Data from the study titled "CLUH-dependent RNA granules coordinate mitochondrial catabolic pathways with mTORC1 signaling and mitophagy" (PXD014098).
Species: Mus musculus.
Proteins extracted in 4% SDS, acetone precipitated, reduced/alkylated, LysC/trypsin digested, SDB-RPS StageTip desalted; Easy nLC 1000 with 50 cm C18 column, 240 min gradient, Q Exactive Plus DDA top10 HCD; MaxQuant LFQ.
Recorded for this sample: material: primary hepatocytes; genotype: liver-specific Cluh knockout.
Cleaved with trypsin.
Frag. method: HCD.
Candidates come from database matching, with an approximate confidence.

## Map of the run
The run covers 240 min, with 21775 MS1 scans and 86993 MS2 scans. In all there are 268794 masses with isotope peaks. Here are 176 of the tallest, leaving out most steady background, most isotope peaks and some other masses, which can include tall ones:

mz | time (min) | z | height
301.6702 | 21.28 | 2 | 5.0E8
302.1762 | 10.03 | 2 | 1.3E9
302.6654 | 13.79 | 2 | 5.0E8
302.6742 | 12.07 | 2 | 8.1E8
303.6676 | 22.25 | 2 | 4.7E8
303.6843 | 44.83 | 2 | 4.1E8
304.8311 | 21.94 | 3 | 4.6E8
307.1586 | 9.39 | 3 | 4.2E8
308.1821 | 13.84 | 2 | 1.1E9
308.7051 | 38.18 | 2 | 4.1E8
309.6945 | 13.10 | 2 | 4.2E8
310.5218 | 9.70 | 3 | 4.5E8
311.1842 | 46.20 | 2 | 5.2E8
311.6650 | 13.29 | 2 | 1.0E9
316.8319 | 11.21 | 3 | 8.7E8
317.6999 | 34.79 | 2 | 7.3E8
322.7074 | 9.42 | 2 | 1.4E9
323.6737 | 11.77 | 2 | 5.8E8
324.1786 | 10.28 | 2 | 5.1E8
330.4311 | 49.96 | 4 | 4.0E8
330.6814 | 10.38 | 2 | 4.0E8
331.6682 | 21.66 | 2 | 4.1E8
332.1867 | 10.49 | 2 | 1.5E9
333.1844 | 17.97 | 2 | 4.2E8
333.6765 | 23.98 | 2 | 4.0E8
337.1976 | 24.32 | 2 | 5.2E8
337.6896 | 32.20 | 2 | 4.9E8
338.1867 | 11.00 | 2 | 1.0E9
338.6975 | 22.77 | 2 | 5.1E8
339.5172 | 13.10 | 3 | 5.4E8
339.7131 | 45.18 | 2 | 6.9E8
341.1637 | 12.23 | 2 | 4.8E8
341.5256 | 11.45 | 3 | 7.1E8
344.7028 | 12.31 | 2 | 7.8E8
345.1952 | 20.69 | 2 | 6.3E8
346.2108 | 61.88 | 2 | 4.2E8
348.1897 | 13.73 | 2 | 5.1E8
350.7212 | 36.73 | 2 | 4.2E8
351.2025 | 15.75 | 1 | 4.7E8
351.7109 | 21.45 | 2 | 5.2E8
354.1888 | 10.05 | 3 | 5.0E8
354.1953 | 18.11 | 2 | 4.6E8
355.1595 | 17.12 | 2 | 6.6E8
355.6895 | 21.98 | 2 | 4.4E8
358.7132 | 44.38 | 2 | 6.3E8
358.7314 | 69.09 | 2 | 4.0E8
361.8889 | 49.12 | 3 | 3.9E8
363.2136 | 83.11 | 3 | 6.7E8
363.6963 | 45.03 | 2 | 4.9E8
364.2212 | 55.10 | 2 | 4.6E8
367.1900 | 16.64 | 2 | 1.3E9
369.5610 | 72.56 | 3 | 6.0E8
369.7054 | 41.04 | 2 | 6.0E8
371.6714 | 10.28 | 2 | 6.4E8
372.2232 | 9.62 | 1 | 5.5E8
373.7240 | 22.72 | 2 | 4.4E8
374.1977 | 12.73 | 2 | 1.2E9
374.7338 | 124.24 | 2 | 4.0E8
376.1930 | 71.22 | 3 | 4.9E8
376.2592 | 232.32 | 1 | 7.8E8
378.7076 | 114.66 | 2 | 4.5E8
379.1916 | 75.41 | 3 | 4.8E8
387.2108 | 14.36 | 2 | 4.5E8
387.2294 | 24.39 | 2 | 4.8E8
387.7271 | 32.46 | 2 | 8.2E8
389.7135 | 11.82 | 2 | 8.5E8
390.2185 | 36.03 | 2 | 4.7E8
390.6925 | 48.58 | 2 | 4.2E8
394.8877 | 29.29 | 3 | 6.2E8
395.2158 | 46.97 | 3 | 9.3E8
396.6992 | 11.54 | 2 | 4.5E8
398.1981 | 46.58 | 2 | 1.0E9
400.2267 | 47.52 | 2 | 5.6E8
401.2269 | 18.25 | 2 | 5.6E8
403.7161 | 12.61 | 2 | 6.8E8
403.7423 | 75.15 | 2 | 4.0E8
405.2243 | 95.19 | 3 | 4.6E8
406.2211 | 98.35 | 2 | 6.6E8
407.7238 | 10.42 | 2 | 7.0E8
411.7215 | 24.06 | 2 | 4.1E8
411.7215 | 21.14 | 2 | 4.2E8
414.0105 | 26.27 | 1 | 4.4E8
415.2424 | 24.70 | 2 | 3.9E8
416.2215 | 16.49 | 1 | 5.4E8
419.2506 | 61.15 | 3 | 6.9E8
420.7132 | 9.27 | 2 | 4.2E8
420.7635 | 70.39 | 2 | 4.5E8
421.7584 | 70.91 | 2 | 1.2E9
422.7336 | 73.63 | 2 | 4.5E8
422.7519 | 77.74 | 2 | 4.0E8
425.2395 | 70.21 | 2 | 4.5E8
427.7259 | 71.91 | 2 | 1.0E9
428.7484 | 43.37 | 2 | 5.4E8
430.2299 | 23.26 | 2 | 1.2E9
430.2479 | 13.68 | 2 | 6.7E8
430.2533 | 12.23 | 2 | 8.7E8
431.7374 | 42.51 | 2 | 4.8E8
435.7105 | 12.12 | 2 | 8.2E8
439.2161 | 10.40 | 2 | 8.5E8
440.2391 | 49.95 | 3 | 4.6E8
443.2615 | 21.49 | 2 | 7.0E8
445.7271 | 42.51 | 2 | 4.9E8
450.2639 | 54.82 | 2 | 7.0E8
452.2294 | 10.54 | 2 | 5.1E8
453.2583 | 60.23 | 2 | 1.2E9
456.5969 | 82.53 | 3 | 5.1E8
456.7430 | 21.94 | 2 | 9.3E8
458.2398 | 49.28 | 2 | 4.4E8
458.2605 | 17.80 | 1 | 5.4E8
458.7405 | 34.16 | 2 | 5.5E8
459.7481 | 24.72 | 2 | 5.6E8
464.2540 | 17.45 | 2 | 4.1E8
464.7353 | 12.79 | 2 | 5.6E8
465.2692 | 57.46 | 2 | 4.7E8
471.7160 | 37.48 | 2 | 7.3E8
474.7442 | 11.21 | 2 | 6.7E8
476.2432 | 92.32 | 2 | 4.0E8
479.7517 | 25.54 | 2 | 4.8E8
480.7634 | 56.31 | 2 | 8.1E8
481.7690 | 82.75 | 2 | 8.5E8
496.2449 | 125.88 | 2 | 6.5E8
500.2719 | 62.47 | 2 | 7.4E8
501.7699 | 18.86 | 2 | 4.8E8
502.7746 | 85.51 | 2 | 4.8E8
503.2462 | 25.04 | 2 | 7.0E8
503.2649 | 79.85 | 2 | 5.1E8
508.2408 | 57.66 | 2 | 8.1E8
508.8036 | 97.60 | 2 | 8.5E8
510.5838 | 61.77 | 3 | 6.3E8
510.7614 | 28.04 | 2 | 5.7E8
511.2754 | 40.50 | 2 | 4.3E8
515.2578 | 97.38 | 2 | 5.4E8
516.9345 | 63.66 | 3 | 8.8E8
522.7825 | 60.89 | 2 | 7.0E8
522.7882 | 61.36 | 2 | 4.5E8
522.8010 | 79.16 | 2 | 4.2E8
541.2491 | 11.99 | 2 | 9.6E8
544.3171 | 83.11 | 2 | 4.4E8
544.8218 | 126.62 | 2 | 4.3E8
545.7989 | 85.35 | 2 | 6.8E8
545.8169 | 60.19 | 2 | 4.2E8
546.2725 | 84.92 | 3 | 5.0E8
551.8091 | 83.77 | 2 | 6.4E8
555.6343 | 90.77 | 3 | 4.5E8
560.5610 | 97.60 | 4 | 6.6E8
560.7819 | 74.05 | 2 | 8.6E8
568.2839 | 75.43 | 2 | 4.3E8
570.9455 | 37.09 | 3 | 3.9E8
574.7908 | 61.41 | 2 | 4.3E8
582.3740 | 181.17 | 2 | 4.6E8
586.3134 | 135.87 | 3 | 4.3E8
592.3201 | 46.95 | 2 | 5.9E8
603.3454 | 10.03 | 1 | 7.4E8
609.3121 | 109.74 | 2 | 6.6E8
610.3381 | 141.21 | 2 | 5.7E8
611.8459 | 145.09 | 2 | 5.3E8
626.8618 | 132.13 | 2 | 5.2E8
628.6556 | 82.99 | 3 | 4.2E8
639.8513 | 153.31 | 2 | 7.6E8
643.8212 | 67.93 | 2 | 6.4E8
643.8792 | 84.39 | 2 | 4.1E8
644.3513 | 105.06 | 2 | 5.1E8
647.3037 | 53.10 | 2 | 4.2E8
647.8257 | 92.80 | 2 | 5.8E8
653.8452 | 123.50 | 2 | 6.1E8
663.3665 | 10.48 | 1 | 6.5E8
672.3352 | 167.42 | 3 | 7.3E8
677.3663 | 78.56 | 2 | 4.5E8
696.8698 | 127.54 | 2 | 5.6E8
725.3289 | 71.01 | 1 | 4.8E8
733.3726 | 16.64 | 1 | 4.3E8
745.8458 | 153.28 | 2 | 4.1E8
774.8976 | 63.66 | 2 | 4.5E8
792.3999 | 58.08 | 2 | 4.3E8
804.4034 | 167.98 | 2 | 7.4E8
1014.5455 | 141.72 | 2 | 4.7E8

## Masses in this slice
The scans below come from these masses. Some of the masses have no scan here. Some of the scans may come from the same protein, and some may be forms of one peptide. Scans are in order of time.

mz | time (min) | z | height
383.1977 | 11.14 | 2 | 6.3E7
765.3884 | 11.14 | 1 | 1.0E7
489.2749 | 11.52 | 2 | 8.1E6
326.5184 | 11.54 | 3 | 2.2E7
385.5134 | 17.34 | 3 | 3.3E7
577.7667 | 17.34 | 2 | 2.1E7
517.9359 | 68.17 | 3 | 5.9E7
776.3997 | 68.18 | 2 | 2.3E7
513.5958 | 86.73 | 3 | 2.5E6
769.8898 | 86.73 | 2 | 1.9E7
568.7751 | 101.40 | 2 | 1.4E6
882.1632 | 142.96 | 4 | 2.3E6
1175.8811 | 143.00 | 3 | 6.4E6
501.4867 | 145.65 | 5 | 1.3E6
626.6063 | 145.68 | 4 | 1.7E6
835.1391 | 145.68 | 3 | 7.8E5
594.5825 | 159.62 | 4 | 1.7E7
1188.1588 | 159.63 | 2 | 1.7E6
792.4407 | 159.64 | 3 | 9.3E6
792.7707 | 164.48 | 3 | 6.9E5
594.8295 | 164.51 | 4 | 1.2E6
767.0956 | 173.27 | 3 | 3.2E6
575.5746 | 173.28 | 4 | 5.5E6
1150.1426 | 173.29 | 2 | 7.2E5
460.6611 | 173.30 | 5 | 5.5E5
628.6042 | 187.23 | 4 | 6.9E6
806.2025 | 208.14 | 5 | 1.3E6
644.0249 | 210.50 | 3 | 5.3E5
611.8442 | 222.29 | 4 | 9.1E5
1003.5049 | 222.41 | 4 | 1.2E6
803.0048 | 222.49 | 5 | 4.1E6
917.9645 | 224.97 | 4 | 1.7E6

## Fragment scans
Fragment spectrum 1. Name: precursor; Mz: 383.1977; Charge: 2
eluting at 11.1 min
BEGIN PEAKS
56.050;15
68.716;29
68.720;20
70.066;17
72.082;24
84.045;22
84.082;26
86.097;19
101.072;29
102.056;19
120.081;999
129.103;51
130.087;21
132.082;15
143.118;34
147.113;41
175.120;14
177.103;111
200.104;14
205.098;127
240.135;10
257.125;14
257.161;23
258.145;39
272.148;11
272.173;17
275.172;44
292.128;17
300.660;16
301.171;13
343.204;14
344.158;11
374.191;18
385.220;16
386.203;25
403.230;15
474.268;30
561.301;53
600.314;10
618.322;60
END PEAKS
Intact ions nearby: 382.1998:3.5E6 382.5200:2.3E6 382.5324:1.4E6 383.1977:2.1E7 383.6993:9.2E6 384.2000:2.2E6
Leading candidate: FGSAQQK, probability 99%
Protein: Short-chain specific acyl-CoA dehydrogenase, mitochondrial (Acads, Q07417)
Fragment annotation: 120.08 [imm F], 205.10 [b2], 177.10 [a2], 618.32 [y6], 561.30 [y5], 129.10 [y1-H2O], 275.17 [y2], 147.11 [y1], 258.15 [y2-NH3], 474.27 [y4], 101.07 [imm Q], 84.08 [imm K-NH3], 386.20 [y3-NH3], 257.16 [y2-H2O], 84.05 [imm Q-NH3], 130.09 [y1-NH3], 374.19 [parent-H2O++], 292.13 [b3], 300.66 [y6-H2O++], 385.22 [y3-H2O], 403.23 [y3], 257.13 [internal-QQ], 200.10 [internal-AQ], 272.15 [y5-H2O++], 344.16 [internal-GSAQ], 600.31 [y6-H2O]

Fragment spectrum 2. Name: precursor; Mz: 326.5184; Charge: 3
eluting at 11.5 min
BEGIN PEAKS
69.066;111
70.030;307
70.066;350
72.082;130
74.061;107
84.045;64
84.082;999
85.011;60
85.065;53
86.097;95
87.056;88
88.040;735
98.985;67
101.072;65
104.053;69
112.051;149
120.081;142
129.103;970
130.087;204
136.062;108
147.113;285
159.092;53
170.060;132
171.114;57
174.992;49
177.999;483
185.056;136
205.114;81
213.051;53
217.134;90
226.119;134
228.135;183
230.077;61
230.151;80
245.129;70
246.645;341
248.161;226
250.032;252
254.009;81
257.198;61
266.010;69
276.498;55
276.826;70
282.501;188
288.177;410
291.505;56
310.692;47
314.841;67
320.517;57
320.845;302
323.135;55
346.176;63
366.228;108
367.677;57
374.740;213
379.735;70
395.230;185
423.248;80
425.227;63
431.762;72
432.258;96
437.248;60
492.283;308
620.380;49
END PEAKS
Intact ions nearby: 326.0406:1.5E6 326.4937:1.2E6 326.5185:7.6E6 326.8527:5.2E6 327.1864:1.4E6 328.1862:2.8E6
Leading candidate: DNKKPFTK, probability 99%
Protein: Short-chain specific acyl-CoA dehydrogenase, mitochondrial (Acads, Q07417)
Fragment annotation: 84.08 [imm K-NH3], 129.10 [y1-H2O], 88.04 [a1], 288.18 [y7+++], 70.07 [imm P], 246.65 [y4++], 492.28 [y4], 320.85 [parent-NH3+++], 147.11 [y1], 248.16 [y2], 374.74 [y6++], 130.09 [y1-NH3], 395.23 [y3], 120.08 [imm F], 366.23 [y6-NH3++], 74.06 [y1++], 87.06 [imm N], 423.25 [y7-NH3++], 230.15 [y2-H2O], 431.76 [y7++], 346.18 [internal-PFT], 230.08 [b2], 320.52 [parent-H2O+++], 213.05 [b2-NH3], 620.38 [y5], 310.69 [y5++]

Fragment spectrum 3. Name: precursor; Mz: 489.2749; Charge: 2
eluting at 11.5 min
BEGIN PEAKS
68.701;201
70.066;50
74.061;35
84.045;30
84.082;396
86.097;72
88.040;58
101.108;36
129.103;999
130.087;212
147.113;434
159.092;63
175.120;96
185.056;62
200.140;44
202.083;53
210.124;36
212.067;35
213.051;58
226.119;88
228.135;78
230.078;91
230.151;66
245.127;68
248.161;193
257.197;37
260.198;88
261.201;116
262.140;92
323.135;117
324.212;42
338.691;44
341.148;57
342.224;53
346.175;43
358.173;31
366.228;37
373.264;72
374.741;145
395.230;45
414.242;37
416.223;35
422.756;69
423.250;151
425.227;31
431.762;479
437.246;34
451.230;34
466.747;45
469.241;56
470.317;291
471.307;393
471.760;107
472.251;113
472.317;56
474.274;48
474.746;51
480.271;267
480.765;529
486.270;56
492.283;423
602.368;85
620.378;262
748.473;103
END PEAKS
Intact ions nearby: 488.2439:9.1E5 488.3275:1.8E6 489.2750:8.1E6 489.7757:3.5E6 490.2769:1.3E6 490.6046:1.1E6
Same neutral mass as scan 2, in a different charge state and at about the same time. The peaks in common include scan 2's b2, y1, y2, y3, y4, y5, y6++ and y7++.
Leading candidate: DNKKPFTK, probability 99%
Protein: Short-chain specific acyl-CoA dehydrogenase, mitochondrial (Acads, Q07417)
Fragment annotation: 129.10 [y1-H2O], 480.77 [parent-NH3++], 431.76 [y7++], 147.11 [y1], 492.28 [y4], 84.08 [imm K-NH3], 480.27 [parent-H2O++], 620.38 [y5], 130.09 [y1-NH3], 248.16 [y2], 423.25 [y7-NH3++], 374.74 [y6++], 748.47 [y6], 230.08 [b2], 602.37 [y5-H2O], 422.76 [y7-H2O++], 245.13 [internal-PF], 230.15 [y2-H2O], 213.05 [b2-NH3], 88.04 [a1], 341.15 [b3-NH3], 469.24 [b4-NH3], 486.27 [b4], 202.08 [a2], 70.07 [imm P], 474.27 [y4-H2O], 395.23 [y3], 346.18 [internal-PFT], 366.23 [y6-NH3++], 257.20 [internal-KK], 101.11 [imm K], 212.07 [b2-H2O], 416.22 [b7++], 74.06 [imm T], 358.17 [b3]

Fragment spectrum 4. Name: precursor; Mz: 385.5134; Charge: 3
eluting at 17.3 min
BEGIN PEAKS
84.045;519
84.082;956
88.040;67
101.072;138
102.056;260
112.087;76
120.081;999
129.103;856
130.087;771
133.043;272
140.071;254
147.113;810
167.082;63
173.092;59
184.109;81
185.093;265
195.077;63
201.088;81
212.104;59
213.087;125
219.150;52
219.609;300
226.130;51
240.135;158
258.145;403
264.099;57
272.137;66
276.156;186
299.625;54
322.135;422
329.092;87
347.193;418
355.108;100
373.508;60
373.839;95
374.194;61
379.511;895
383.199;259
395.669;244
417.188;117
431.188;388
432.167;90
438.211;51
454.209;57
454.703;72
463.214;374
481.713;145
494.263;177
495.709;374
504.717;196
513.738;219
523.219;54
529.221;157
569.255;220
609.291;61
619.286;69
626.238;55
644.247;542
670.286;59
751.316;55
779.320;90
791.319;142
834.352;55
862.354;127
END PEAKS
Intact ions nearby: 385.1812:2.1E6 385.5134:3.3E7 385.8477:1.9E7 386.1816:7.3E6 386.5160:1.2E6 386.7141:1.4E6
Leading candidate: QTC(+57.02)RDFAEK, probability 99%
Protein: Short-chain specific acyl-CoA dehydrogenase, mitochondrial (Acads, Q07417)
Fragment annotation: 120.08 [imm F], 84.08 [imm K-NH3], 379.51 [parent-H2O+++], 129.10 [y1-H2O], 147.11 [y1], 130.09 [y1-NH3], 644.25 [b5-NH3], 84.05 [imm E-H2O], 322.14 [b5-H2O++], 347.19 [y3], 258.15 [y2-H2O], 431.19 [b7-H2O++], 463.21 [y7++], 495.71 [b8-H2O++], 133.04 [imm C(cam)], 102.06 [imm E], 383.20 [y6++], 395.67 [b6-H2O++], 513.74 [y8++], 504.72 [b8++], 276.16 [y2], 494.26 [y4], 529.22 [b4-NH3], 791.32 [b6-NH3], 101.07 [a1], 862.35 [b7-NH3], 213.09 [b2-NH3], 432.17 [internal-C(+57.02)RD], 201.09 [internal-AE], 112.09 [imm R-NH3], 454.70 [y7-NH3++], 88.04 [imm D], 272.14 [internal-RD], 374.19 [y6-H2O++], 609.29 [y5], 173.09 [internal-AE-CO], 212.10 [b2-H2O], 454.21 [y7-H2O++]

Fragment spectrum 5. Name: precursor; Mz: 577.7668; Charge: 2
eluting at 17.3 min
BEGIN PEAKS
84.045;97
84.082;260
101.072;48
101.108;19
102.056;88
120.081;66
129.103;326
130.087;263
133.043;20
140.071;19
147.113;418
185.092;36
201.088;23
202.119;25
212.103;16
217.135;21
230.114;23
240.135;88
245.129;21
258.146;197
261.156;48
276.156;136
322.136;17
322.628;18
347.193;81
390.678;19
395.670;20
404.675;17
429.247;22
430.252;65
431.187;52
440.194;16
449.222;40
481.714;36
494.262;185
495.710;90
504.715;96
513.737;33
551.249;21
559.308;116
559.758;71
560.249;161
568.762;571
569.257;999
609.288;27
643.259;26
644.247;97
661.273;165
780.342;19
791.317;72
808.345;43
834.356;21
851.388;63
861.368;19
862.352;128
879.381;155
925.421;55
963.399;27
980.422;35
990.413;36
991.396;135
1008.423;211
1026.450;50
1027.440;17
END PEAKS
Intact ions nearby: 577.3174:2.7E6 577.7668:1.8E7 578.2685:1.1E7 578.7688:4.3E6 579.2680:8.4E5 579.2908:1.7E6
The same neutral mass as scan 4, in a different charge state and at about the same time. Recurring here: scan 4's b8++, y1, y2, y3, y4, y5 and y8++.
Leading candidate: QTC(+57.02)RDFAEK, probability 99%
Protein: Short-chain specific acyl-CoA dehydrogenase, mitochondrial (Acads, Q07417)
Fragment annotation: 569.26 [parent-NH3++], 568.76 [parent-H2O++], 147.11 [y1], 129.10 [y1-H2O], 130.09 [y1-NH3], 84.08 [imm K-NH3], 1008.42 [b8], 258.15 [y2-H2O], 494.26 [y4], 661.27 [b5], 879.38 [b7], 276.16 [y2], 991.40 [b8-NH3], 862.35 [b7-NH3], 84.05 [imm E-H2O], 644.25 [b5-NH3], 504.72 [b8++], 495.71 [b8-H2O++], 102.06 [imm E], 347.19 [y3], 791.32 [b6-NH3], 120.08 [imm F], 851.39 [a7], 925.42 [y7], 431.19 [b7-H2O++], 101.07 [a1], 808.35 [b6], 990.41 [b8-H2O], 980.42 [a8], 513.74 [y8++], 609.29 [y5], 643.26 [b5-H2O], 202.12 [a2], 201.09 [internal-AE], 230.11 [b2], 395.67 [b6-H2O++], 133.04 [imm C(cam)], 861.37 [b7-H2O], 101.11 [imm K], 322.63 [b5-NH3++], 322.14 [b5-H2O++], 404.68 [b6++], 212.10 [b2-H2O], 440.19 [b7++]

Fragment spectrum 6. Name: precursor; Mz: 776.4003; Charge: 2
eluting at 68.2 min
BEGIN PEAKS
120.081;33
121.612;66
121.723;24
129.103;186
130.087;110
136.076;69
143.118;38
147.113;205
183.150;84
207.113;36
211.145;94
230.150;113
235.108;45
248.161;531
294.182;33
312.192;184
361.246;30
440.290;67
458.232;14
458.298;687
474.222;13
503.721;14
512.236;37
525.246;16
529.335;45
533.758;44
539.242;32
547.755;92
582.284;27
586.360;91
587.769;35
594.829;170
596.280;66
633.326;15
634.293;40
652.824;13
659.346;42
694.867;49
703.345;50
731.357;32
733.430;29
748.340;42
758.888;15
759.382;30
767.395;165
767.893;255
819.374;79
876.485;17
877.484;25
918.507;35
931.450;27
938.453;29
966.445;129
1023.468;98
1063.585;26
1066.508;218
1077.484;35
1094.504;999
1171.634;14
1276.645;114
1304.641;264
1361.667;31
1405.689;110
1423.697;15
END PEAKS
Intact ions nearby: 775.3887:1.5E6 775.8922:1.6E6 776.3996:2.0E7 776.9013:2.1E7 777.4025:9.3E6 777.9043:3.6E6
Leading candidate: YAENRNAFGAPLTK, probability 99%
Protein: Short-chain specific acyl-CoA dehydrogenase, mitochondrial (Acads, Q07417)
Fragment annotation: 1094.50 [b10], 458.30 [y4], 248.16 [y2], 1304.64 [b12], 767.89 [parent-NH3++], 1066.51 [a10], 147.11 [y1], 129.10 [y1-H2O], 312.19 [internal-PLT], 594.83 [y11++], 767.40 [parent-H2O++], 966.45 [b8], 1276.65 [a12], 230.15 [y2-H2O], 1405.69 [b13], 130.09 [y1-NH3], 1023.47 [b9], 211.15 [internal-PL], 547.76 [b10++], 586.36 [y6], 183.15 [internal-PL-CO], 819.37 [b7], 136.08 [imm Y], 440.29 [y4-H2O], 596.28 [b11++], 703.35 [b13++], 694.87 [y13++], 529.34 [y5], 235.11 [b2], 659.35 [y12++], 748.34 [b6], 634.29 [b5], 512.24 [b9++], 207.11 [a2], 587.77 [b11-NH3++], 918.51 [y9], 1077.48 [b10-NH3], 120.08 [imm F], 294.18 [internal-PLT-H2O], 539.24 [b10-NH3++], 361.25 [y3], 733.43 [y7], 938.45 [a8], 1171.63 [y11-NH3], 503.72 [b9-NH3++], 652.82 [b12++]

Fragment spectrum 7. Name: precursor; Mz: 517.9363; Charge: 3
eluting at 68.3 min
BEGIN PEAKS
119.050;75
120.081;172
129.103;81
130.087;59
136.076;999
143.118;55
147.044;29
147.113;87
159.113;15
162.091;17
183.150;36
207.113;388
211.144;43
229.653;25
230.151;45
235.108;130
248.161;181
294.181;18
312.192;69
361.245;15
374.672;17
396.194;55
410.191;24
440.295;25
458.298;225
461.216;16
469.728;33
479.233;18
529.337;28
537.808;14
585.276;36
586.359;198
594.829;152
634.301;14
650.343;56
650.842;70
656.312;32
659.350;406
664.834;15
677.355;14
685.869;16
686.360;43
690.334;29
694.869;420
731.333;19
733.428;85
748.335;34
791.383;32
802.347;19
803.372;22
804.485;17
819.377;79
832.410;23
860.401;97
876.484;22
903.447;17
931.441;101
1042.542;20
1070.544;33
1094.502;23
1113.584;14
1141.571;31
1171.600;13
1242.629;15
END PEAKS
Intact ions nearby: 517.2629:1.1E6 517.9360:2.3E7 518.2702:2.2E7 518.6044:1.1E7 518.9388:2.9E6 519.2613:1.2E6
Same neutral mass as scan 6, at another charge and at about the same time. Recurring here: scan 6's y3, y4, y5, y6, y7, y11++, y12++ and y13++.
Leading candidate: YAENRNAFGAPLTK, probability 99%
Protein: Short-chain specific acyl-CoA dehydrogenase, mitochondrial (Acads, Q07417)
Fragment annotation: 136.08 [imm Y], 694.87 [y13++], 659.35 [y12++], 207.11 [a2], 458.30 [y4], 586.36 [y6], 248.16 [y2], 120.08 [imm F], 594.83 [y11++], 235.11 [b2], 147.11 [y1], 733.43 [y7], 129.10 [y1-H2O], 819.38 [b7], 650.84 [y12-NH3++], 312.19 [internal-PLT], 130.09 [y1-NH3], 650.34 [y12-H2O++], 230.15 [y2-H2O], 211.14 [internal-PL], 686.36 [y13-NH3++], 183.15 [internal-PL-CO], 748.34 [b6], 791.38 [a7], 529.34 [y5], 229.65 [y4++], 410.19 [b7++], 1094.50 [b10], 802.35 [b7-NH3], 294.18 [internal-PLT-H2O], 374.67 [b6++], 685.87 [y13-H2O++], 361.25 [y3], 634.30 [b5], 537.81 [y10++]

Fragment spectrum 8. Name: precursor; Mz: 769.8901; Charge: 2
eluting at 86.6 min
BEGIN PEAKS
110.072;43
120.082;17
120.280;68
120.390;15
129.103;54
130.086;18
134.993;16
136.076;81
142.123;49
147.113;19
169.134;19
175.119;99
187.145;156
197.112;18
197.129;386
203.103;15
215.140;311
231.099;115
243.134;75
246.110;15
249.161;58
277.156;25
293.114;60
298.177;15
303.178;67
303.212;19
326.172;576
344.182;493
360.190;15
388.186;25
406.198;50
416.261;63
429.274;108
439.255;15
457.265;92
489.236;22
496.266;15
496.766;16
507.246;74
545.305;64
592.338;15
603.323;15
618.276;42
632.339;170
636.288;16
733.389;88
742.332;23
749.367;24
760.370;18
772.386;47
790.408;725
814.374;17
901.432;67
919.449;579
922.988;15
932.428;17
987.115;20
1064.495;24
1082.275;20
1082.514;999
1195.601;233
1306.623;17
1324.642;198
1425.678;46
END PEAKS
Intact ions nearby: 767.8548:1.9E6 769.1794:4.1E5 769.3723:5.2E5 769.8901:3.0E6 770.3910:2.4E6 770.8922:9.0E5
Leading candidate: ITEIYEGTSEIQR, probability 99%
Protein: Short-chain specific acyl-CoA dehydrogenase, mitochondrial (Acads, Q07417)
Fragment annotation: 1082.51 [y9], 790.41 [y7], 919.45 [y8], 326.17 [b3-H2O], 344.18 [b3], 197.13 [b2-H2O], 215.14 [b2], 1195.60 [y10], 1324.64 [y11], 632.34 [y5], 187.15 [a2], 231.10 [internal-TE], 429.27 [a4], 175.12 [y1], 457.27 [b4], 733.39 [y6], 136.08 [imm Y], 243.13 [internal-EI], 507.25 [internal-TEIY], 303.18 [y2], 901.43 [y8-H2O], 545.31 [y4], 416.26 [y3], 293.11 [internal-YE], 249.16 [internal-IY-CO], 406.20 [internal-EIY], 1425.68 [y12], 277.16 [internal-IY], 388.19 [internal-EIY-H2O], 1064.50 [y9-H2O], 749.37 [b6], 1306.62 [y11-H2O], 439.26 [b4-H2O], 246.11 [internal-GTS], 203.10 [internal-TE-CO]

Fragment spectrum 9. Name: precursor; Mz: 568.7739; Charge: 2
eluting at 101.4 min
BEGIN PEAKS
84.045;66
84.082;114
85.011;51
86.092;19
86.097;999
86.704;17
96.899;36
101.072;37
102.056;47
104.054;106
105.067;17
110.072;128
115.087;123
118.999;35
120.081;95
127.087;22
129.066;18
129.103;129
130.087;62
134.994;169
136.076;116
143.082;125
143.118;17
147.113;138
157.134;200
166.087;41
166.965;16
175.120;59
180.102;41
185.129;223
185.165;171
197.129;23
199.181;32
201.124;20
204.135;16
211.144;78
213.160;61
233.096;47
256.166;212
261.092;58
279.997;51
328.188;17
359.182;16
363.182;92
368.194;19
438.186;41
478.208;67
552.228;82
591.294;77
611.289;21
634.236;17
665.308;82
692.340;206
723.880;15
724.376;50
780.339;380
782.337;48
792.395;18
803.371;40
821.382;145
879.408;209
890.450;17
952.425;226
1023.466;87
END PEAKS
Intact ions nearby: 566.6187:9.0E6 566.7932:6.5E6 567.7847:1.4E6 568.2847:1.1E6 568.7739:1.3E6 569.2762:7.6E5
Leading candidate: IAMQ(+0.98)TLDMGR, probability 99%
Protein: Short-chain specific acyl-CoA dehydrogenase, mitochondrial (Acads, Q07417)
Fragment annotation: 86.10 [imm L/I], 952.43 [y8], 185.13 [b2], 692.34 [y6], 157.13 [a2], 821.38 [y7], 104.05 [imm M], 363.18 [y3], 1023.47 [y9], 591.29 [y5], 478.21 [y4], 175.12 [y1], 261.09 [internal-MQ(+0.98)], 233.10 [internal-MQ(+0.98)-CO], 803.37 [y7-H2O]

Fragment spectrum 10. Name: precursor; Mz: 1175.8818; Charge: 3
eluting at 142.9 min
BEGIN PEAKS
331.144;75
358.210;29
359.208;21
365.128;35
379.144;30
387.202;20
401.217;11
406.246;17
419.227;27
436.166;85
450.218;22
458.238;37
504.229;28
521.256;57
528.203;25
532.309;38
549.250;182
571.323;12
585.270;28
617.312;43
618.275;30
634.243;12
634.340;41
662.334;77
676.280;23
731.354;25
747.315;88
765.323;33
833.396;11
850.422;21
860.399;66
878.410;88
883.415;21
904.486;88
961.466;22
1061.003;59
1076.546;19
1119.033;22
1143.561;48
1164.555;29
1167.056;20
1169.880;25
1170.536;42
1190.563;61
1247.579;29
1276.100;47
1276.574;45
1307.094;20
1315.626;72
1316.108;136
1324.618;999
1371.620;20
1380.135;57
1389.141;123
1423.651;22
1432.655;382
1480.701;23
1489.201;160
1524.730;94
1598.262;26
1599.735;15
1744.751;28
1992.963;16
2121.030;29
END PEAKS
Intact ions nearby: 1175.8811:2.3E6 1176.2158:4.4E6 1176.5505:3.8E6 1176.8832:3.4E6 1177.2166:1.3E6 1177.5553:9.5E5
Leading candidate: IGC(+57.02)FALSEPGNGSDAGAASTTAREEGDSWVLNGTK, probability 90%
Protein: Short-chain specific acyl-CoA dehydrogenase, mitochondrial (Acads, Q07417)
Fragment annotation: 1324.62 [y27++], 1432.66 [y29++], 549.25 [b5], 1489.20 [y30++], 1316.11 [y27-NH3++], 1389.14 [y28++], 1524.73 [y31++], 878.41 [b8], 904.49 [y8], 436.17 [internal-GC(+57.02)FA], 662.33 [b6], 331.14 [b3], 1315.63 [y27-H2O++], 860.40 [b8-H2O], 1190.56 [y24++], 1061.00 [y21++], 1380.14 [y28-H2O++], 521.26 [a5], 1276.10 [y26++], 634.34 [a6], 532.31 [y5], 458.24 [internal-TARE], 365.13 [internal-GC(+57.02)F], 379.14 [internal-C(+57.02)FA], 2121.03 [y21], 1247.58 [y25++], 1744.75 [b19-H2O], 419.23 [y4], 1598.26 [y32++], 528.20 [internal-PGNGSD], 731.35 [b7-H2O], 1169.88 [parent-H2O+++], 1480.70 [y30-NH3++], 1423.65 [y29-H2O++], 961.47 [y18++], 1076.55 [y10], 1992.96 [y19], 401.22 [y4-H2O]

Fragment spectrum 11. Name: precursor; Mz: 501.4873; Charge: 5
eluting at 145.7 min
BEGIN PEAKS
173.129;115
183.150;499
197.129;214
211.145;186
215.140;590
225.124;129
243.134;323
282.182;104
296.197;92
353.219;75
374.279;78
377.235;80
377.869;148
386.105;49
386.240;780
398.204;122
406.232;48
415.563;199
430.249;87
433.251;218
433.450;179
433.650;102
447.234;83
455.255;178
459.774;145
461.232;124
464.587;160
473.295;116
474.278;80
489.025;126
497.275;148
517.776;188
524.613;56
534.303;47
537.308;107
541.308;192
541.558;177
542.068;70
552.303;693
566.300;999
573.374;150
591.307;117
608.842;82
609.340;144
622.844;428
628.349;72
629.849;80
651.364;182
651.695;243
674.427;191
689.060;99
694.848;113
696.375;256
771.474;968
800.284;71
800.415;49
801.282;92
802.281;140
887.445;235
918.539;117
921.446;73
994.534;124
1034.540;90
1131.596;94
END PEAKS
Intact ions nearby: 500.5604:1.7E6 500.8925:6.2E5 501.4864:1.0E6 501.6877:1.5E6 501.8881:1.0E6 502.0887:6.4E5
Leading candidate: ELVPIAAQLDREHLFPTAQVKK, probability 90%
Protein: Short-chain specific acyl-CoA dehydrogenase, mitochondrial (Acads, Q07417)
Fragment annotation: 771.47 [y7], 386.24 [y7++], 215.14 [a2], 243.13 [b2], 651.70 [y17+++ isotope], 433.25 [y11+++], 674.43 [y6], 651.36 [y17+++], 573.37 [y5], 497.28 [internal-PTAQV], 459.77 [y8++], 225.12 [b2-H2O], 398.20 [internal-PTAQ], 918.54 [y8], 282.18 [internal-PIA], 689.06 [y18+++], 377.24 [y7-H2O++], 374.28 [y3], 353.22 [internal-PIAA]

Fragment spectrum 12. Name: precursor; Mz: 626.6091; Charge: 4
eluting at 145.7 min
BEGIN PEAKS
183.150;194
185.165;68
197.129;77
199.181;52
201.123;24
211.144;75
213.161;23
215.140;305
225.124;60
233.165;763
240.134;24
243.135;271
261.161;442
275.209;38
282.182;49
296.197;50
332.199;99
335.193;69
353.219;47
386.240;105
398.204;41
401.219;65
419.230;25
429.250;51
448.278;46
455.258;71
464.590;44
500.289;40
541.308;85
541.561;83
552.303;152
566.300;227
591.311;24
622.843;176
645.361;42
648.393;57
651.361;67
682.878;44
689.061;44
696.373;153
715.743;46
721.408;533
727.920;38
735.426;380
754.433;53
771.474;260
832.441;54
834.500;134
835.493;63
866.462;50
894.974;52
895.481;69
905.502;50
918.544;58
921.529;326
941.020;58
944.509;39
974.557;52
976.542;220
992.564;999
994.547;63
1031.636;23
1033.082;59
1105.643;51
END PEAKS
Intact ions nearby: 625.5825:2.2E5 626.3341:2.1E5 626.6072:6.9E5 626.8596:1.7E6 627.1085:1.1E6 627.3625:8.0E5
The same neutral mass as scan 11, at another charge and at about the same time. The peaks in common include scan 11's b2, y7, y7++, y8, y17+++ and y18+++.
Leading candidate: ELVPIAAQLDREHLFPTAQVKK, probability 90%
Protein: Short-chain specific acyl-CoA dehydrogenase, mitochondrial (Acads, Q07417)
Fragment annotation: 721.41 [y19+++], 215.14 [a2], 243.14 [b2], 771.47 [y7], 976.54 [y17++], 386.24 [y7++], 541.31 [y19++++], 541.56 [y19++++ isotope], 651.36 [y17+++], 225.12 [b2-H2O], 1033.08 [y18++], 941.02 [y16++], 918.54 [y8], 754.43 [y20+++], 905.50 [y15++], 282.18 [internal-PIA], 353.22 [internal-PIAA], 689.06 [y18+++], 398.20 [internal-PTAQ], 275.21 [y2], 1031.64 [y9]
Probable co-eluting peptide: FLASVSTVLTSK (2+, m/z 626.86): 261.16 [b2], 332.20 [b3], 335.19 [y3], 419.23 [b4], 448.28 [y4], 648.39 [y6], 735.43 [y7], 834.50 [y8], 921.53 [y9], 992.56 [y10], 1105.64 [y11]

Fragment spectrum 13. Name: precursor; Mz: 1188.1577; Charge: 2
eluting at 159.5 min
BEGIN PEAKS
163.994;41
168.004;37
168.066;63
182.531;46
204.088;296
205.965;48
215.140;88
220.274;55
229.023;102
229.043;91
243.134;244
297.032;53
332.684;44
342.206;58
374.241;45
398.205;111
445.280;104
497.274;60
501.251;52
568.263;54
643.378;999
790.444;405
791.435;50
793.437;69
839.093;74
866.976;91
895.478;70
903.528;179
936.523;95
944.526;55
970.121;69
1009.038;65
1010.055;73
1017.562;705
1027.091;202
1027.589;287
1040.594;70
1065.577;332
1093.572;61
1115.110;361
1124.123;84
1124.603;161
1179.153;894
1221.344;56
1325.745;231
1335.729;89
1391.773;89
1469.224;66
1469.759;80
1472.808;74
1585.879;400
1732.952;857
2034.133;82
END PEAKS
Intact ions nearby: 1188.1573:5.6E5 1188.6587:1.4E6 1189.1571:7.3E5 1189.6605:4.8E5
Compared with scan 11, this peptide measures about 128.10 Da lighter. The peaks in common include scan 11's b2. Moved by the same mass: scan 11's y5 to 445.28 (y4 here), y7 to 643.38 (y6 here), y8 to 790.44 (y7 here).
Leading candidate: ELVPIAAQLDREHLFPTAQVK, probability 99%
Protein: Short-chain specific acyl-CoA dehydrogenase, mitochondrial (Acads, Q07417)
Fragment annotation: 643.38 [y6], 1179.15 [parent-H2O++], 1732.95 [b15], 1017.56 [y18++], 790.44 [y7], 1585.88 [b14], 1115.11 [b20++], 1065.58 [b19++], 243.13 [b2], 1325.75 [y11], 903.53 [y8], 398.21 [internal-PTAQ], 445.28 [y4], 866.98 [b15++], 1335.73 [b12], 215.14 [a2], 2034.13 [y18], 1472.81 [b13], 1040.59 [y9], 793.44 [b14++], 1009.04 [y18-NH3++], 497.27 [internal-PTAQV], 342.21 [b3], 374.24 [y3]

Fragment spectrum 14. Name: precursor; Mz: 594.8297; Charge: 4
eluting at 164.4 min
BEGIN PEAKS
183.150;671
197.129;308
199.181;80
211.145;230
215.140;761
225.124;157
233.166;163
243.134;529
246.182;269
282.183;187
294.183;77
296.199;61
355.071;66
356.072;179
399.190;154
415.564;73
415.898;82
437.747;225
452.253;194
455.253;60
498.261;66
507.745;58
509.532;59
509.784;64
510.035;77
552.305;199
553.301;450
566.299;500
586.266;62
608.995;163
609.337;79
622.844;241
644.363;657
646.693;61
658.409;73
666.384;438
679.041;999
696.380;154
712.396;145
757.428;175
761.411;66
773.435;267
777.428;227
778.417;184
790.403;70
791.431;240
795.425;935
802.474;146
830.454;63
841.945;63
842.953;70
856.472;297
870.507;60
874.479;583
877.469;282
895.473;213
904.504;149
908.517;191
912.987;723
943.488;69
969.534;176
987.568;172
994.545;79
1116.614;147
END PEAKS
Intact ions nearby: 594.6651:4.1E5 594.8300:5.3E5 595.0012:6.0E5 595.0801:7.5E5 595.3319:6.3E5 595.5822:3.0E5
Relative to scan 13, the neutral mass is about 0.99 Da heavier. Recurring here: scan 13's b2. Shifted by that mass: that scan's y6 to 644.36, y7 to 791.43.
Leading candidate: ELVPIAAQLDREHLFPTAQ(+0.98)VK, probability 95%
Protein: Short-chain specific acyl-CoA dehydrogenase, mitochondrial (Acads, Q07417)
Fragment annotation: 679.04 [y18+++], 215.14 [a2], 912.99 [y16++], 644.36 [y6], 243.13 [b2], 877.47 [y15++], 246.18 [y2], 791.43 [y7], 282.18 [internal-PIA], 969.53 [y17++], 609.00 [y16+++], 225.12 [b2-H2O], 399.19 [internal-PTAQ(+0.98)], 510.04 [y18++++ 2nd isotope], 498.26 [internal-PTAQ(+0.98)V], 509.78 [y18++++ isotope], 841.95 [y14++], 646.69 [y17+++], 509.53 [y18++++]

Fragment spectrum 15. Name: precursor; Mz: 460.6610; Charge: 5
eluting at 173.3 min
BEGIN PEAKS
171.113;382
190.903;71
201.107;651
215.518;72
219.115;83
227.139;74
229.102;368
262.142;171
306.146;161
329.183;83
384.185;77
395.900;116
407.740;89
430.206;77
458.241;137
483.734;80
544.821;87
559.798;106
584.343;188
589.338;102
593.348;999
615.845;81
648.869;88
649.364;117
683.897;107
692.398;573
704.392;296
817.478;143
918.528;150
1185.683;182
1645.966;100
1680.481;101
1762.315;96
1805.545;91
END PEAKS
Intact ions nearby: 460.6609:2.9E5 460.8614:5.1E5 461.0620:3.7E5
Leading candidate: GISAFLVPMPTPGLTLGKKEDK, probability 90%
Protein: Short-chain specific acyl-CoA dehydrogenase, mitochondrial (Acads, Q07417)
Fragment annotation: 593.35 [y11++], 201.11 [internal-PM-CO], 692.40 [y13++], 171.11 [b2], 229.10 [internal-PM], 704.39 [y6], 584.34 [y11-H2O++], 1185.68 [y11], 262.14 [y2], 306.15 [internal-SAF], 918.53 [y8], 817.48 [y7], 458.24 [b5-H2O], 395.90 [y11+++], 589.34 [b6], 544.82 [y10++], 329.18 [b4], 219.12 [internal-AF]

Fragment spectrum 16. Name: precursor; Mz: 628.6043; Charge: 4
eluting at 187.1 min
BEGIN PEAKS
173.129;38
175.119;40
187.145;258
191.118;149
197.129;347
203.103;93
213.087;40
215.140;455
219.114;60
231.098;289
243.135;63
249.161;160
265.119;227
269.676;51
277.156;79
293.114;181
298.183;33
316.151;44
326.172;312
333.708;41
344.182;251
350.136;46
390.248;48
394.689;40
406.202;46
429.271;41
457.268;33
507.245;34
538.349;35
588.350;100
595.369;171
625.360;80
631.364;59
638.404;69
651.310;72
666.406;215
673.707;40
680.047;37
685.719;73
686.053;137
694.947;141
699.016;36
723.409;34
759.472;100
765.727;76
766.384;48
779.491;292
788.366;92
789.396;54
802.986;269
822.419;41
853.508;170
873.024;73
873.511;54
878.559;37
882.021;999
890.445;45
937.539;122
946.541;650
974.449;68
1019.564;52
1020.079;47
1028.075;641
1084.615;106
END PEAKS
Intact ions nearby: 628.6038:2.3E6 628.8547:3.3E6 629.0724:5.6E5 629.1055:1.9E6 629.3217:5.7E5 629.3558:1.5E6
Relative to scan 8, this peptide measures about 972.62 Da heavier. The peaks in common include scan 8's b2, b3, b4 and y1.
Leading candidate: ITEIYEGTSEIQRLVIAGHLLR, probability 99%
Protein: Short-chain specific acyl-CoA dehydrogenase, mitochondrial (Acads, Q07417)
Fragment annotation: 882.02 [y16++], 946.54 [y17++], 1028.08 [y18++], 215.14 [b2], 197.13 [b2-H2O], 326.17 [b3-H2O], 779.49 [y7], 231.10 [internal-TE], 802.99 [y14++], 187.15 [a2], 344.18 [b3], 265.12 [internal-YE-CO], 666.41 [y6], 293.11 [internal-YE], 595.37 [y5], 853.51 [y15++], 249.16 [internal-IY-CO], 694.95 [y12++], 686.05 [y18+++ isotope], 937.54 [y17-H2O++], 1084.62 [y19++], 588.35 [y16+++], 759.47 [y13++], 203.10 [internal-TE-CO], 277.16 [internal-IY], 685.72 [y18+++], 638.40 [y11++], 243.14 [internal-EI], 631.36 [y17+++], 873.51 [y16-NH3++], 1019.56 [y18-NH3++], 269.68 [y4++], 390.25 [y7++], 406.20 [internal-EIY], 350.14 [internal-YEG], 333.71 [y6++], 429.27 [a4], 213.09 [internal-TE-H2O], 175.12 [y1], 878.56 [y8], 538.35 [y4], 723.41 [y19+++], 507.25 [internal-TEIY], 457.27 [b4]

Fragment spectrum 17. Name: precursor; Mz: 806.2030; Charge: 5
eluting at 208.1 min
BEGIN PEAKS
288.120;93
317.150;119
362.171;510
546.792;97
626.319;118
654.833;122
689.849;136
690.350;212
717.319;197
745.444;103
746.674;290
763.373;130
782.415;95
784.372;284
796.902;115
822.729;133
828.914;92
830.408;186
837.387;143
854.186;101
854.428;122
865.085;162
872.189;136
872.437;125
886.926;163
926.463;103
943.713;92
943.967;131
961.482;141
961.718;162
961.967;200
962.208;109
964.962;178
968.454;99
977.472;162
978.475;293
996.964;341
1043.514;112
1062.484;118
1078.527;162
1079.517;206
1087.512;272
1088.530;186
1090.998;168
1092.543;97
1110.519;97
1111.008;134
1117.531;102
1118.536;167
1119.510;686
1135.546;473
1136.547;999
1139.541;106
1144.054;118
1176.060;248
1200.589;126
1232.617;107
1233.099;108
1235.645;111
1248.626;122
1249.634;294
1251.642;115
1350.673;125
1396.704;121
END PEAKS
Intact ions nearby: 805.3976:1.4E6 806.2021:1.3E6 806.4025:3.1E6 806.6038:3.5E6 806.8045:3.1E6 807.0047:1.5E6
Leading candidate: LAASEAATAISHQAIQILGGMGYVTEM(+15.99)PAERYYRDAR, probability 90%
Protein: Short-chain specific acyl-CoA dehydrogenase, mitochondrial (Acads, Q07417)
Fragment annotation: 1119.51 [y19++], 996.96 [y16++], 746.67 [y19+++], 784.37 [y20+++], 1087.51 [y19-CH4SO++], 1176.06 [y20++], 964.96 [y16-CH4SO++], 1091.00 [y18++], 886.93 [y14++], 837.39 [y13++], 1111.01 [y19-NH3++], 626.32 [b13++], 1062.48 [y17++], 1144.05 [y20-CH4SO++], 1251.64 [b13], 1043.51 [y27+++], 968.45 [y15++], 1110.52 [y19-H2O++], 782.42 [b16++], 288.12 [internal-ASE]
Probable co-eluting peptide: DVFLGTFLYEYSR (2+, m/z 805.40): 362.17 [b3], 717.32 [y5], 830.41 [y6], 977.47 [y7], 1078.53 [y8], 1135.55 [y9], 1248.63 [y10]

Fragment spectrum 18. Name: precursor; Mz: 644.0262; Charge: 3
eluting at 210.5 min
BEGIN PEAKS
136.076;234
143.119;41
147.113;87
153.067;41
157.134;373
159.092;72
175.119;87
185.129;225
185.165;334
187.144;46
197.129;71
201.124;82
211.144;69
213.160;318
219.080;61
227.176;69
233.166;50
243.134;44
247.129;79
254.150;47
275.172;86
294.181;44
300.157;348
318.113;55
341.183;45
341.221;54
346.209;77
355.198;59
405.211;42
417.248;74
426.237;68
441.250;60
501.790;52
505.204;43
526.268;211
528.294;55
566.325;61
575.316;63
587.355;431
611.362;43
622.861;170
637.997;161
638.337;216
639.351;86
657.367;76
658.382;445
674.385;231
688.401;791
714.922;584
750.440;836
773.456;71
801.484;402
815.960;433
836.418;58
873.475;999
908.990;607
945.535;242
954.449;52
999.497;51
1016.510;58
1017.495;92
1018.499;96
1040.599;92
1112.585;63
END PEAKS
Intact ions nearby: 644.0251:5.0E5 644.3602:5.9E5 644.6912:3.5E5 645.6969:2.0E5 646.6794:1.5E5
Leading candidate: LADMALALESARLLTWR, probability 99%
Protein: Short-chain specific acyl-CoA dehydrogenase, mitochondrial (Acads, Q07417)
Fragment annotation: 873.48 [y15++], 750.44 [y13++], 908.99 [y16++], 714.92 [y12++], 658.38 [y11++], 815.96 [y14++], 157.13 [a2], 300.16 [b3], 185.13 [b2], 622.86 [y10++], 175.12 [y1], 159.09 [imm W], 227.18 [internal-LL], 566.33 [y9++], 318.11 [internal-ADM], 243.13 [internal-LE]

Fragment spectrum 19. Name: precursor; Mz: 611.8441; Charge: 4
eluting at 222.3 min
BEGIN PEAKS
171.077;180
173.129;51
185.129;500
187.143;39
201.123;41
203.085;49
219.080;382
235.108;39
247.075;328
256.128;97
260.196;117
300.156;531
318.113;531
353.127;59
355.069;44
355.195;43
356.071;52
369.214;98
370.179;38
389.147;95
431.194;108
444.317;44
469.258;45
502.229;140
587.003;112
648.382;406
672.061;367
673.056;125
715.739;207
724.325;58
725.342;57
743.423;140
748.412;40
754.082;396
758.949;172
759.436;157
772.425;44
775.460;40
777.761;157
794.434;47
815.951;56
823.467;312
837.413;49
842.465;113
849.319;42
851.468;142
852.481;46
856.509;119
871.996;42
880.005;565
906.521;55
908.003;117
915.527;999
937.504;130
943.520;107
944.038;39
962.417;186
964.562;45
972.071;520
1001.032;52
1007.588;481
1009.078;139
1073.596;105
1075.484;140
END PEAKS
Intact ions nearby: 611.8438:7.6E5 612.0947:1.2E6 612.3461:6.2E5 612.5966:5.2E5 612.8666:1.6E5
Relative to scan 18, the neutral mass is about 514.29 Da heavier. The peaks in common include that scan's b2 and b3. Shifted by that mass, divided by the ion's charge: scan 18's y9++ to 823.47 (y14++ here), y10++ to 880.01 (y15++ here), y11++ to 915.53 (y16++ here), y12++ to 972.07 (y17++ here), y13++ to 1007.59 (y18++ here).
Leading candidate: LADMALALESARLLTWRAAMLK, probability 90%
Protein: Short-chain specific acyl-CoA dehydrogenase, mitochondrial (Acads, Q07417)
Fragment annotation: 915.53 [y16++], 880.01 [y15++], 300.16 [b3], 318.11 [internal-ADM], 972.07 [y17++], 185.13 [b2], 1007.59 [y18++], 648.38 [y17+++], 754.08 [y20+++], 219.08 [internal-DM-CO], 672.06 [y18+++], 247.08 [internal-DM], 823.47 [y14++], 715.74 [y19+++], 758.95 [y13++], 777.76 [y21+++], 502.23 [b5], 260.20 [y2], 587.00 [y15+++], 431.19 [b4], 389.15 [internal-ADMA], 906.52 [y16-H2O++], 203.09 [internal-MA]

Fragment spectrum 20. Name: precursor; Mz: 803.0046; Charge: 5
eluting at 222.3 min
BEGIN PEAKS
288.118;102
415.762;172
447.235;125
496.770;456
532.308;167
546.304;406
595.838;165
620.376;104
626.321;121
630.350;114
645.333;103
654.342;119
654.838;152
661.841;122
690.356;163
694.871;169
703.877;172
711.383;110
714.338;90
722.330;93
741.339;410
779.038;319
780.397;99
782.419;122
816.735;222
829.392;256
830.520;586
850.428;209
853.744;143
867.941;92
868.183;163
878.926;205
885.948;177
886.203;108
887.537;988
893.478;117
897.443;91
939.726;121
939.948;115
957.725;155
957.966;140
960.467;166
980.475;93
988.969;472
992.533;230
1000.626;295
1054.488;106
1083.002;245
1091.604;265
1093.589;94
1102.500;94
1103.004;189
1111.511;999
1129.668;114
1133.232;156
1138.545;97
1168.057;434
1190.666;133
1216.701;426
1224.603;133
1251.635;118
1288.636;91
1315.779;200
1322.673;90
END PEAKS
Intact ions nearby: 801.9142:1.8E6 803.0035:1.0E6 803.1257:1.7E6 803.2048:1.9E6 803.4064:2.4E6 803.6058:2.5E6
Against scan 17, this peptide measures about 15.99 Da lighter. The peaks in common include scan 17's b13, b13++ and b16++. Moved by the same mass, divided by the ion's charge: scan 17's y13++ to 829.39, y14++ to 878.93, y15++ to 960.47, y16++ to 988.97, y17++ to 1054.49.
Leading candidate: LAASEAATAISHQAIQILGGMGYVTEMPAERYYRDAR, probability 90%
Protein: Short-chain specific acyl-CoA dehydrogenase, mitochondrial (Acads, Q07417)
Fragment annotation: 1111.51 [y19++], 988.97 [y16++], 1168.06 [y20++], 741.34 [y19+++], 779.04 [y20+++], 829.39 [y13++], 1083.00 [y18++], 816.74 [y21+++], 878.93 [y14++], 1103.00 [y19-NH3++], 960.47 [y15++], 1133.23 [y30+++], 1224.60 [y21++], 661.84 [b14++], 782.42 [b16++], 626.32 [b13++], 1251.64 [b13], 1054.49 [y17++], 288.12 [internal-ASE], 1102.50 [y19-H2O++], 722.33 [y18+++], 1288.64 [y22++], 1322.67 [b14]

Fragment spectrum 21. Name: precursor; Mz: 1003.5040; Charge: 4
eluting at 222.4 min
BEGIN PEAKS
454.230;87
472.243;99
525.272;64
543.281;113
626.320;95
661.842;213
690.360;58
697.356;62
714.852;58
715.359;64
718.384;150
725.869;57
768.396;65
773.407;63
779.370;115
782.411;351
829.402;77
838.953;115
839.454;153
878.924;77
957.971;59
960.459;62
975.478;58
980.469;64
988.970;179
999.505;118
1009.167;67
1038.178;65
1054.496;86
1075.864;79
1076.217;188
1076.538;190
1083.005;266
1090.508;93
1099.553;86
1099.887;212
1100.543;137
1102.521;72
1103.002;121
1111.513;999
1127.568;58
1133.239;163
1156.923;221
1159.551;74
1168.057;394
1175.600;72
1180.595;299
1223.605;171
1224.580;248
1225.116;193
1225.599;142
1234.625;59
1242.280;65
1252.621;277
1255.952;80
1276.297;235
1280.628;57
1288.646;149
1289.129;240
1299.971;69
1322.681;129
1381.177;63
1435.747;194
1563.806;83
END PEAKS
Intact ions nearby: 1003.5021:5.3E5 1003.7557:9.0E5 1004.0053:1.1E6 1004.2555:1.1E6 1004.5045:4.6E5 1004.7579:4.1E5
Same neutral mass as scan 20, in a different charge state and at about the same time. The peaks in common include that scan's y16++, y17++, y18++, y19++, y20++, y21++, y22++ and y30+++.
Leading candidate: LAASEAATAISHQAIQILGGMGYVTEMPAERYYRDAR, probability 99%
Protein: Short-chain specific acyl-CoA dehydrogenase, mitochondrial (Acads, Q07417)
Fragment annotation: 1111.51 [y19++], 1168.06 [y20++], 782.41 [b16++], 1180.60 [y32+++], 1252.62 [y34+++], 1083.01 [y18++], 1224.58 [y21++], 1276.30 [y35+++], 1156.92 [y31+++], 661.84 [b14++], 1099.89 [y29+++ isotope], 1435.75 [b15], 988.97 [y16++], 1223.61 [y33+++], 1133.24 [y30+++], 839.45 [b17++ isotope], 718.38 [b15++], 1288.65 [y22++], 1322.68 [b14], 1103.00 [y19-NH3++], 999.51 [y7], 838.95 [b17++], 543.28 [b6], 472.24 [b5], 626.32 [b13++], 454.23 [b5-H2O], 1099.55 [y29+++], 1054.50 [y17++], 1563.81 [b16], 1255.95 [b35+++], 1075.86 [y28+++], 878.92 [y14++], 829.40 [y13++], 1159.55 [y20-NH3++], 1102.52 [y19-H2O++], 1299.97 [y36+++], 1009.17 [y26+++], 1038.18 [y27+++], 768.40 [b9-H2O], 715.36 [b8], 525.27 [b6-H2O], 980.47 [y16-NH3++], 773.41 [b16-H2O++], 697.36 [b8-H2O], 960.46 [y15++], 1234.63 [b13-NH3]

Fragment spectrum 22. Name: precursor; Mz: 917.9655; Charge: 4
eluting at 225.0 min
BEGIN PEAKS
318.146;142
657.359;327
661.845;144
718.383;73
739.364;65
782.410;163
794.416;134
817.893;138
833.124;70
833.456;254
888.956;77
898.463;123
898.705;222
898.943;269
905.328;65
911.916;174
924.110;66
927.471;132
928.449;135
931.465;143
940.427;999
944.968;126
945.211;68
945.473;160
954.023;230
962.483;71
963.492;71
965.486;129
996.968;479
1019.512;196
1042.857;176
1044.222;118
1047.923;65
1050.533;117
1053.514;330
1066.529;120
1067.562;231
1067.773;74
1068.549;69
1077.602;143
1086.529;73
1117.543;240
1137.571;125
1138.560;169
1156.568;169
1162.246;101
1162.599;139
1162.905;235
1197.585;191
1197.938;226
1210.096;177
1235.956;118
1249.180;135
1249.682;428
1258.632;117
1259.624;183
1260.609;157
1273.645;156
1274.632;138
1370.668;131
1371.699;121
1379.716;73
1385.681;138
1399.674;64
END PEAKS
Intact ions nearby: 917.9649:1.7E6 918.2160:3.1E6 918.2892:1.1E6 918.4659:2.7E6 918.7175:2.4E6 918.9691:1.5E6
Compared with scan 20, the neutral mass is about 342.15 Da lighter. Shared peaks include scan 20's b14++ and b16++. Shifted by that mass, divided by the ion's charge: scan 20's y16++ to 817.89 (y13++ here), y18++ to 911.92 (y15++ here), y19++ to 940.43 (y16++ here), y20++ to 996.97 (y17++ here), y21++ to 1053.51 (y18++ here).
Leading candidate: LAASEAATAISHQAIQILGGMGYVTEMPAERYYR, probability 90%
Protein: Short-chain specific acyl-CoA dehydrogenase, mitochondrial (Acads, Q07417)
Fragment annotation: 940.43 [y16++], 996.97 [y17++], 1053.51 [y18++], 657.36 [y4], 1117.54 [y19++], 1042.86 [y28+++], 911.92 [y15++], 1138.56 [y31+++], 782.41 [b16++], 1273.65 [y22++], 661.85 [b14++], 817.89 [y13++], 1385.68 [y24++], 1066.53 [y29+++], 1162.25 [y32+++], 718.38 [b15++], 924.11 [y24+++]

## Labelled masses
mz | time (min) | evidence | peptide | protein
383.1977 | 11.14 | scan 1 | FGSAQQK | Acads
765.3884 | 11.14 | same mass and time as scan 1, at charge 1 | FGSAQQK | Acads
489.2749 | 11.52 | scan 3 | DNKKPFTK | Acads
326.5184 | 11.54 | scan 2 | DNKKPFTK | Acads
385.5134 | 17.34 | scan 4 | QTC(+57.02)RDFAEK | Acads
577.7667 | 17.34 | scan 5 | QTC(+57.02)RDFAEK | Acads
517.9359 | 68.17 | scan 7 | YAENRNAFGAPLTK | Acads
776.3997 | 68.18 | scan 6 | YAENRNAFGAPLTK | Acads
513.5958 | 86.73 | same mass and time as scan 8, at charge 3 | ITEIYEGTSEIQR | Acads
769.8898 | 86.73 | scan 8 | ITEIYEGTSEIQR | Acads
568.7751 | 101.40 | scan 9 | IAMQ(+0.98)TLDMGR | Acads
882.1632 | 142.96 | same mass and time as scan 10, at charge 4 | IGC(+57.02)FALSEPGNGSDAGAASTTAREEGDSWVLNGTK | Acads
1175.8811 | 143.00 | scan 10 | IGC(+57.02)FALSEPGNGSDAGAASTTAREEGDSWVLNGTK | Acads
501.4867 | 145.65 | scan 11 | ELVPIAAQLDREHLFPTAQVKK | Acads
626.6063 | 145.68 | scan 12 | ELVPIAAQLDREHLFPTAQVKK | Acads
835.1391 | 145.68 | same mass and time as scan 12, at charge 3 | ELVPIAAQLDREHLFPTAQVKK | Acads
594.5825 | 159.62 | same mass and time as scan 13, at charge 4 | ELVPIAAQLDREHLFPTAQVK | Acads
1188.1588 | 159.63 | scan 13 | ELVPIAAQLDREHLFPTAQVK | Acads
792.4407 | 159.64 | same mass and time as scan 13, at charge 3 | ELVPIAAQLDREHLFPTAQVK | Acads
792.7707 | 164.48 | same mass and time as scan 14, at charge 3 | ELVPIAAQLDREHLFPTAQ(+0.98)VK | Acads
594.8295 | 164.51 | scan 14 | ELVPIAAQLDREHLFPTAQ(+0.98)VK | Acads
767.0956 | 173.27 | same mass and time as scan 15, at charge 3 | GISAFLVPMPTPGLTLGKKEDK | Acads
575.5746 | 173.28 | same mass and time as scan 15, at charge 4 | GISAFLVPMPTPGLTLGKKEDK | Acads
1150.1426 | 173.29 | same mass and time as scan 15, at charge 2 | GISAFLVPMPTPGLTLGKKEDK | Acads
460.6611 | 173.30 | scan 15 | GISAFLVPMPTPGLTLGKKEDK | Acads
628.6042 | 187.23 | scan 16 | ITEIYEGTSEIQRLVIAGHLLR | Acads
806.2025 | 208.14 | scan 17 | LAASEAATAISHQAIQILGGMGYVTEM(+15.99)PAERYYRDAR | Acads
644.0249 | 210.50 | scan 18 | LADMALALESARLLTWR | Acads
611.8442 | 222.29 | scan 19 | LADMALALESARLLTWRAAMLK | Acads
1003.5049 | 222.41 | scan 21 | LAASEAATAISHQAIQILGGMGYVTEMPAERYYRDAR | Acads
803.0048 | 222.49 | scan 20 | LAASEAATAISHQAIQILGGMGYVTEMPAERYYRDAR | Acads
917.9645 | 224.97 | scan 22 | LAASEAATAISHQAIQILGGMGYVTEMPAERYYR | Acads

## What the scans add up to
- Scans 1, 2, 3, 4, 5, 6, 7, 8, 9, 10, 11, 12, 13, 14, 15, 16, 17, 18, 19, 20, 21 and 22: 15 peptides of Short-chain specific acyl-CoA dehydrogenase, mitochondrial (Acads, Q07417). These scans cover residues 43-73, 130-136, 149-183, 209-230, 263-272, 293-306, 314-343 and 350-408 of its 412 residues.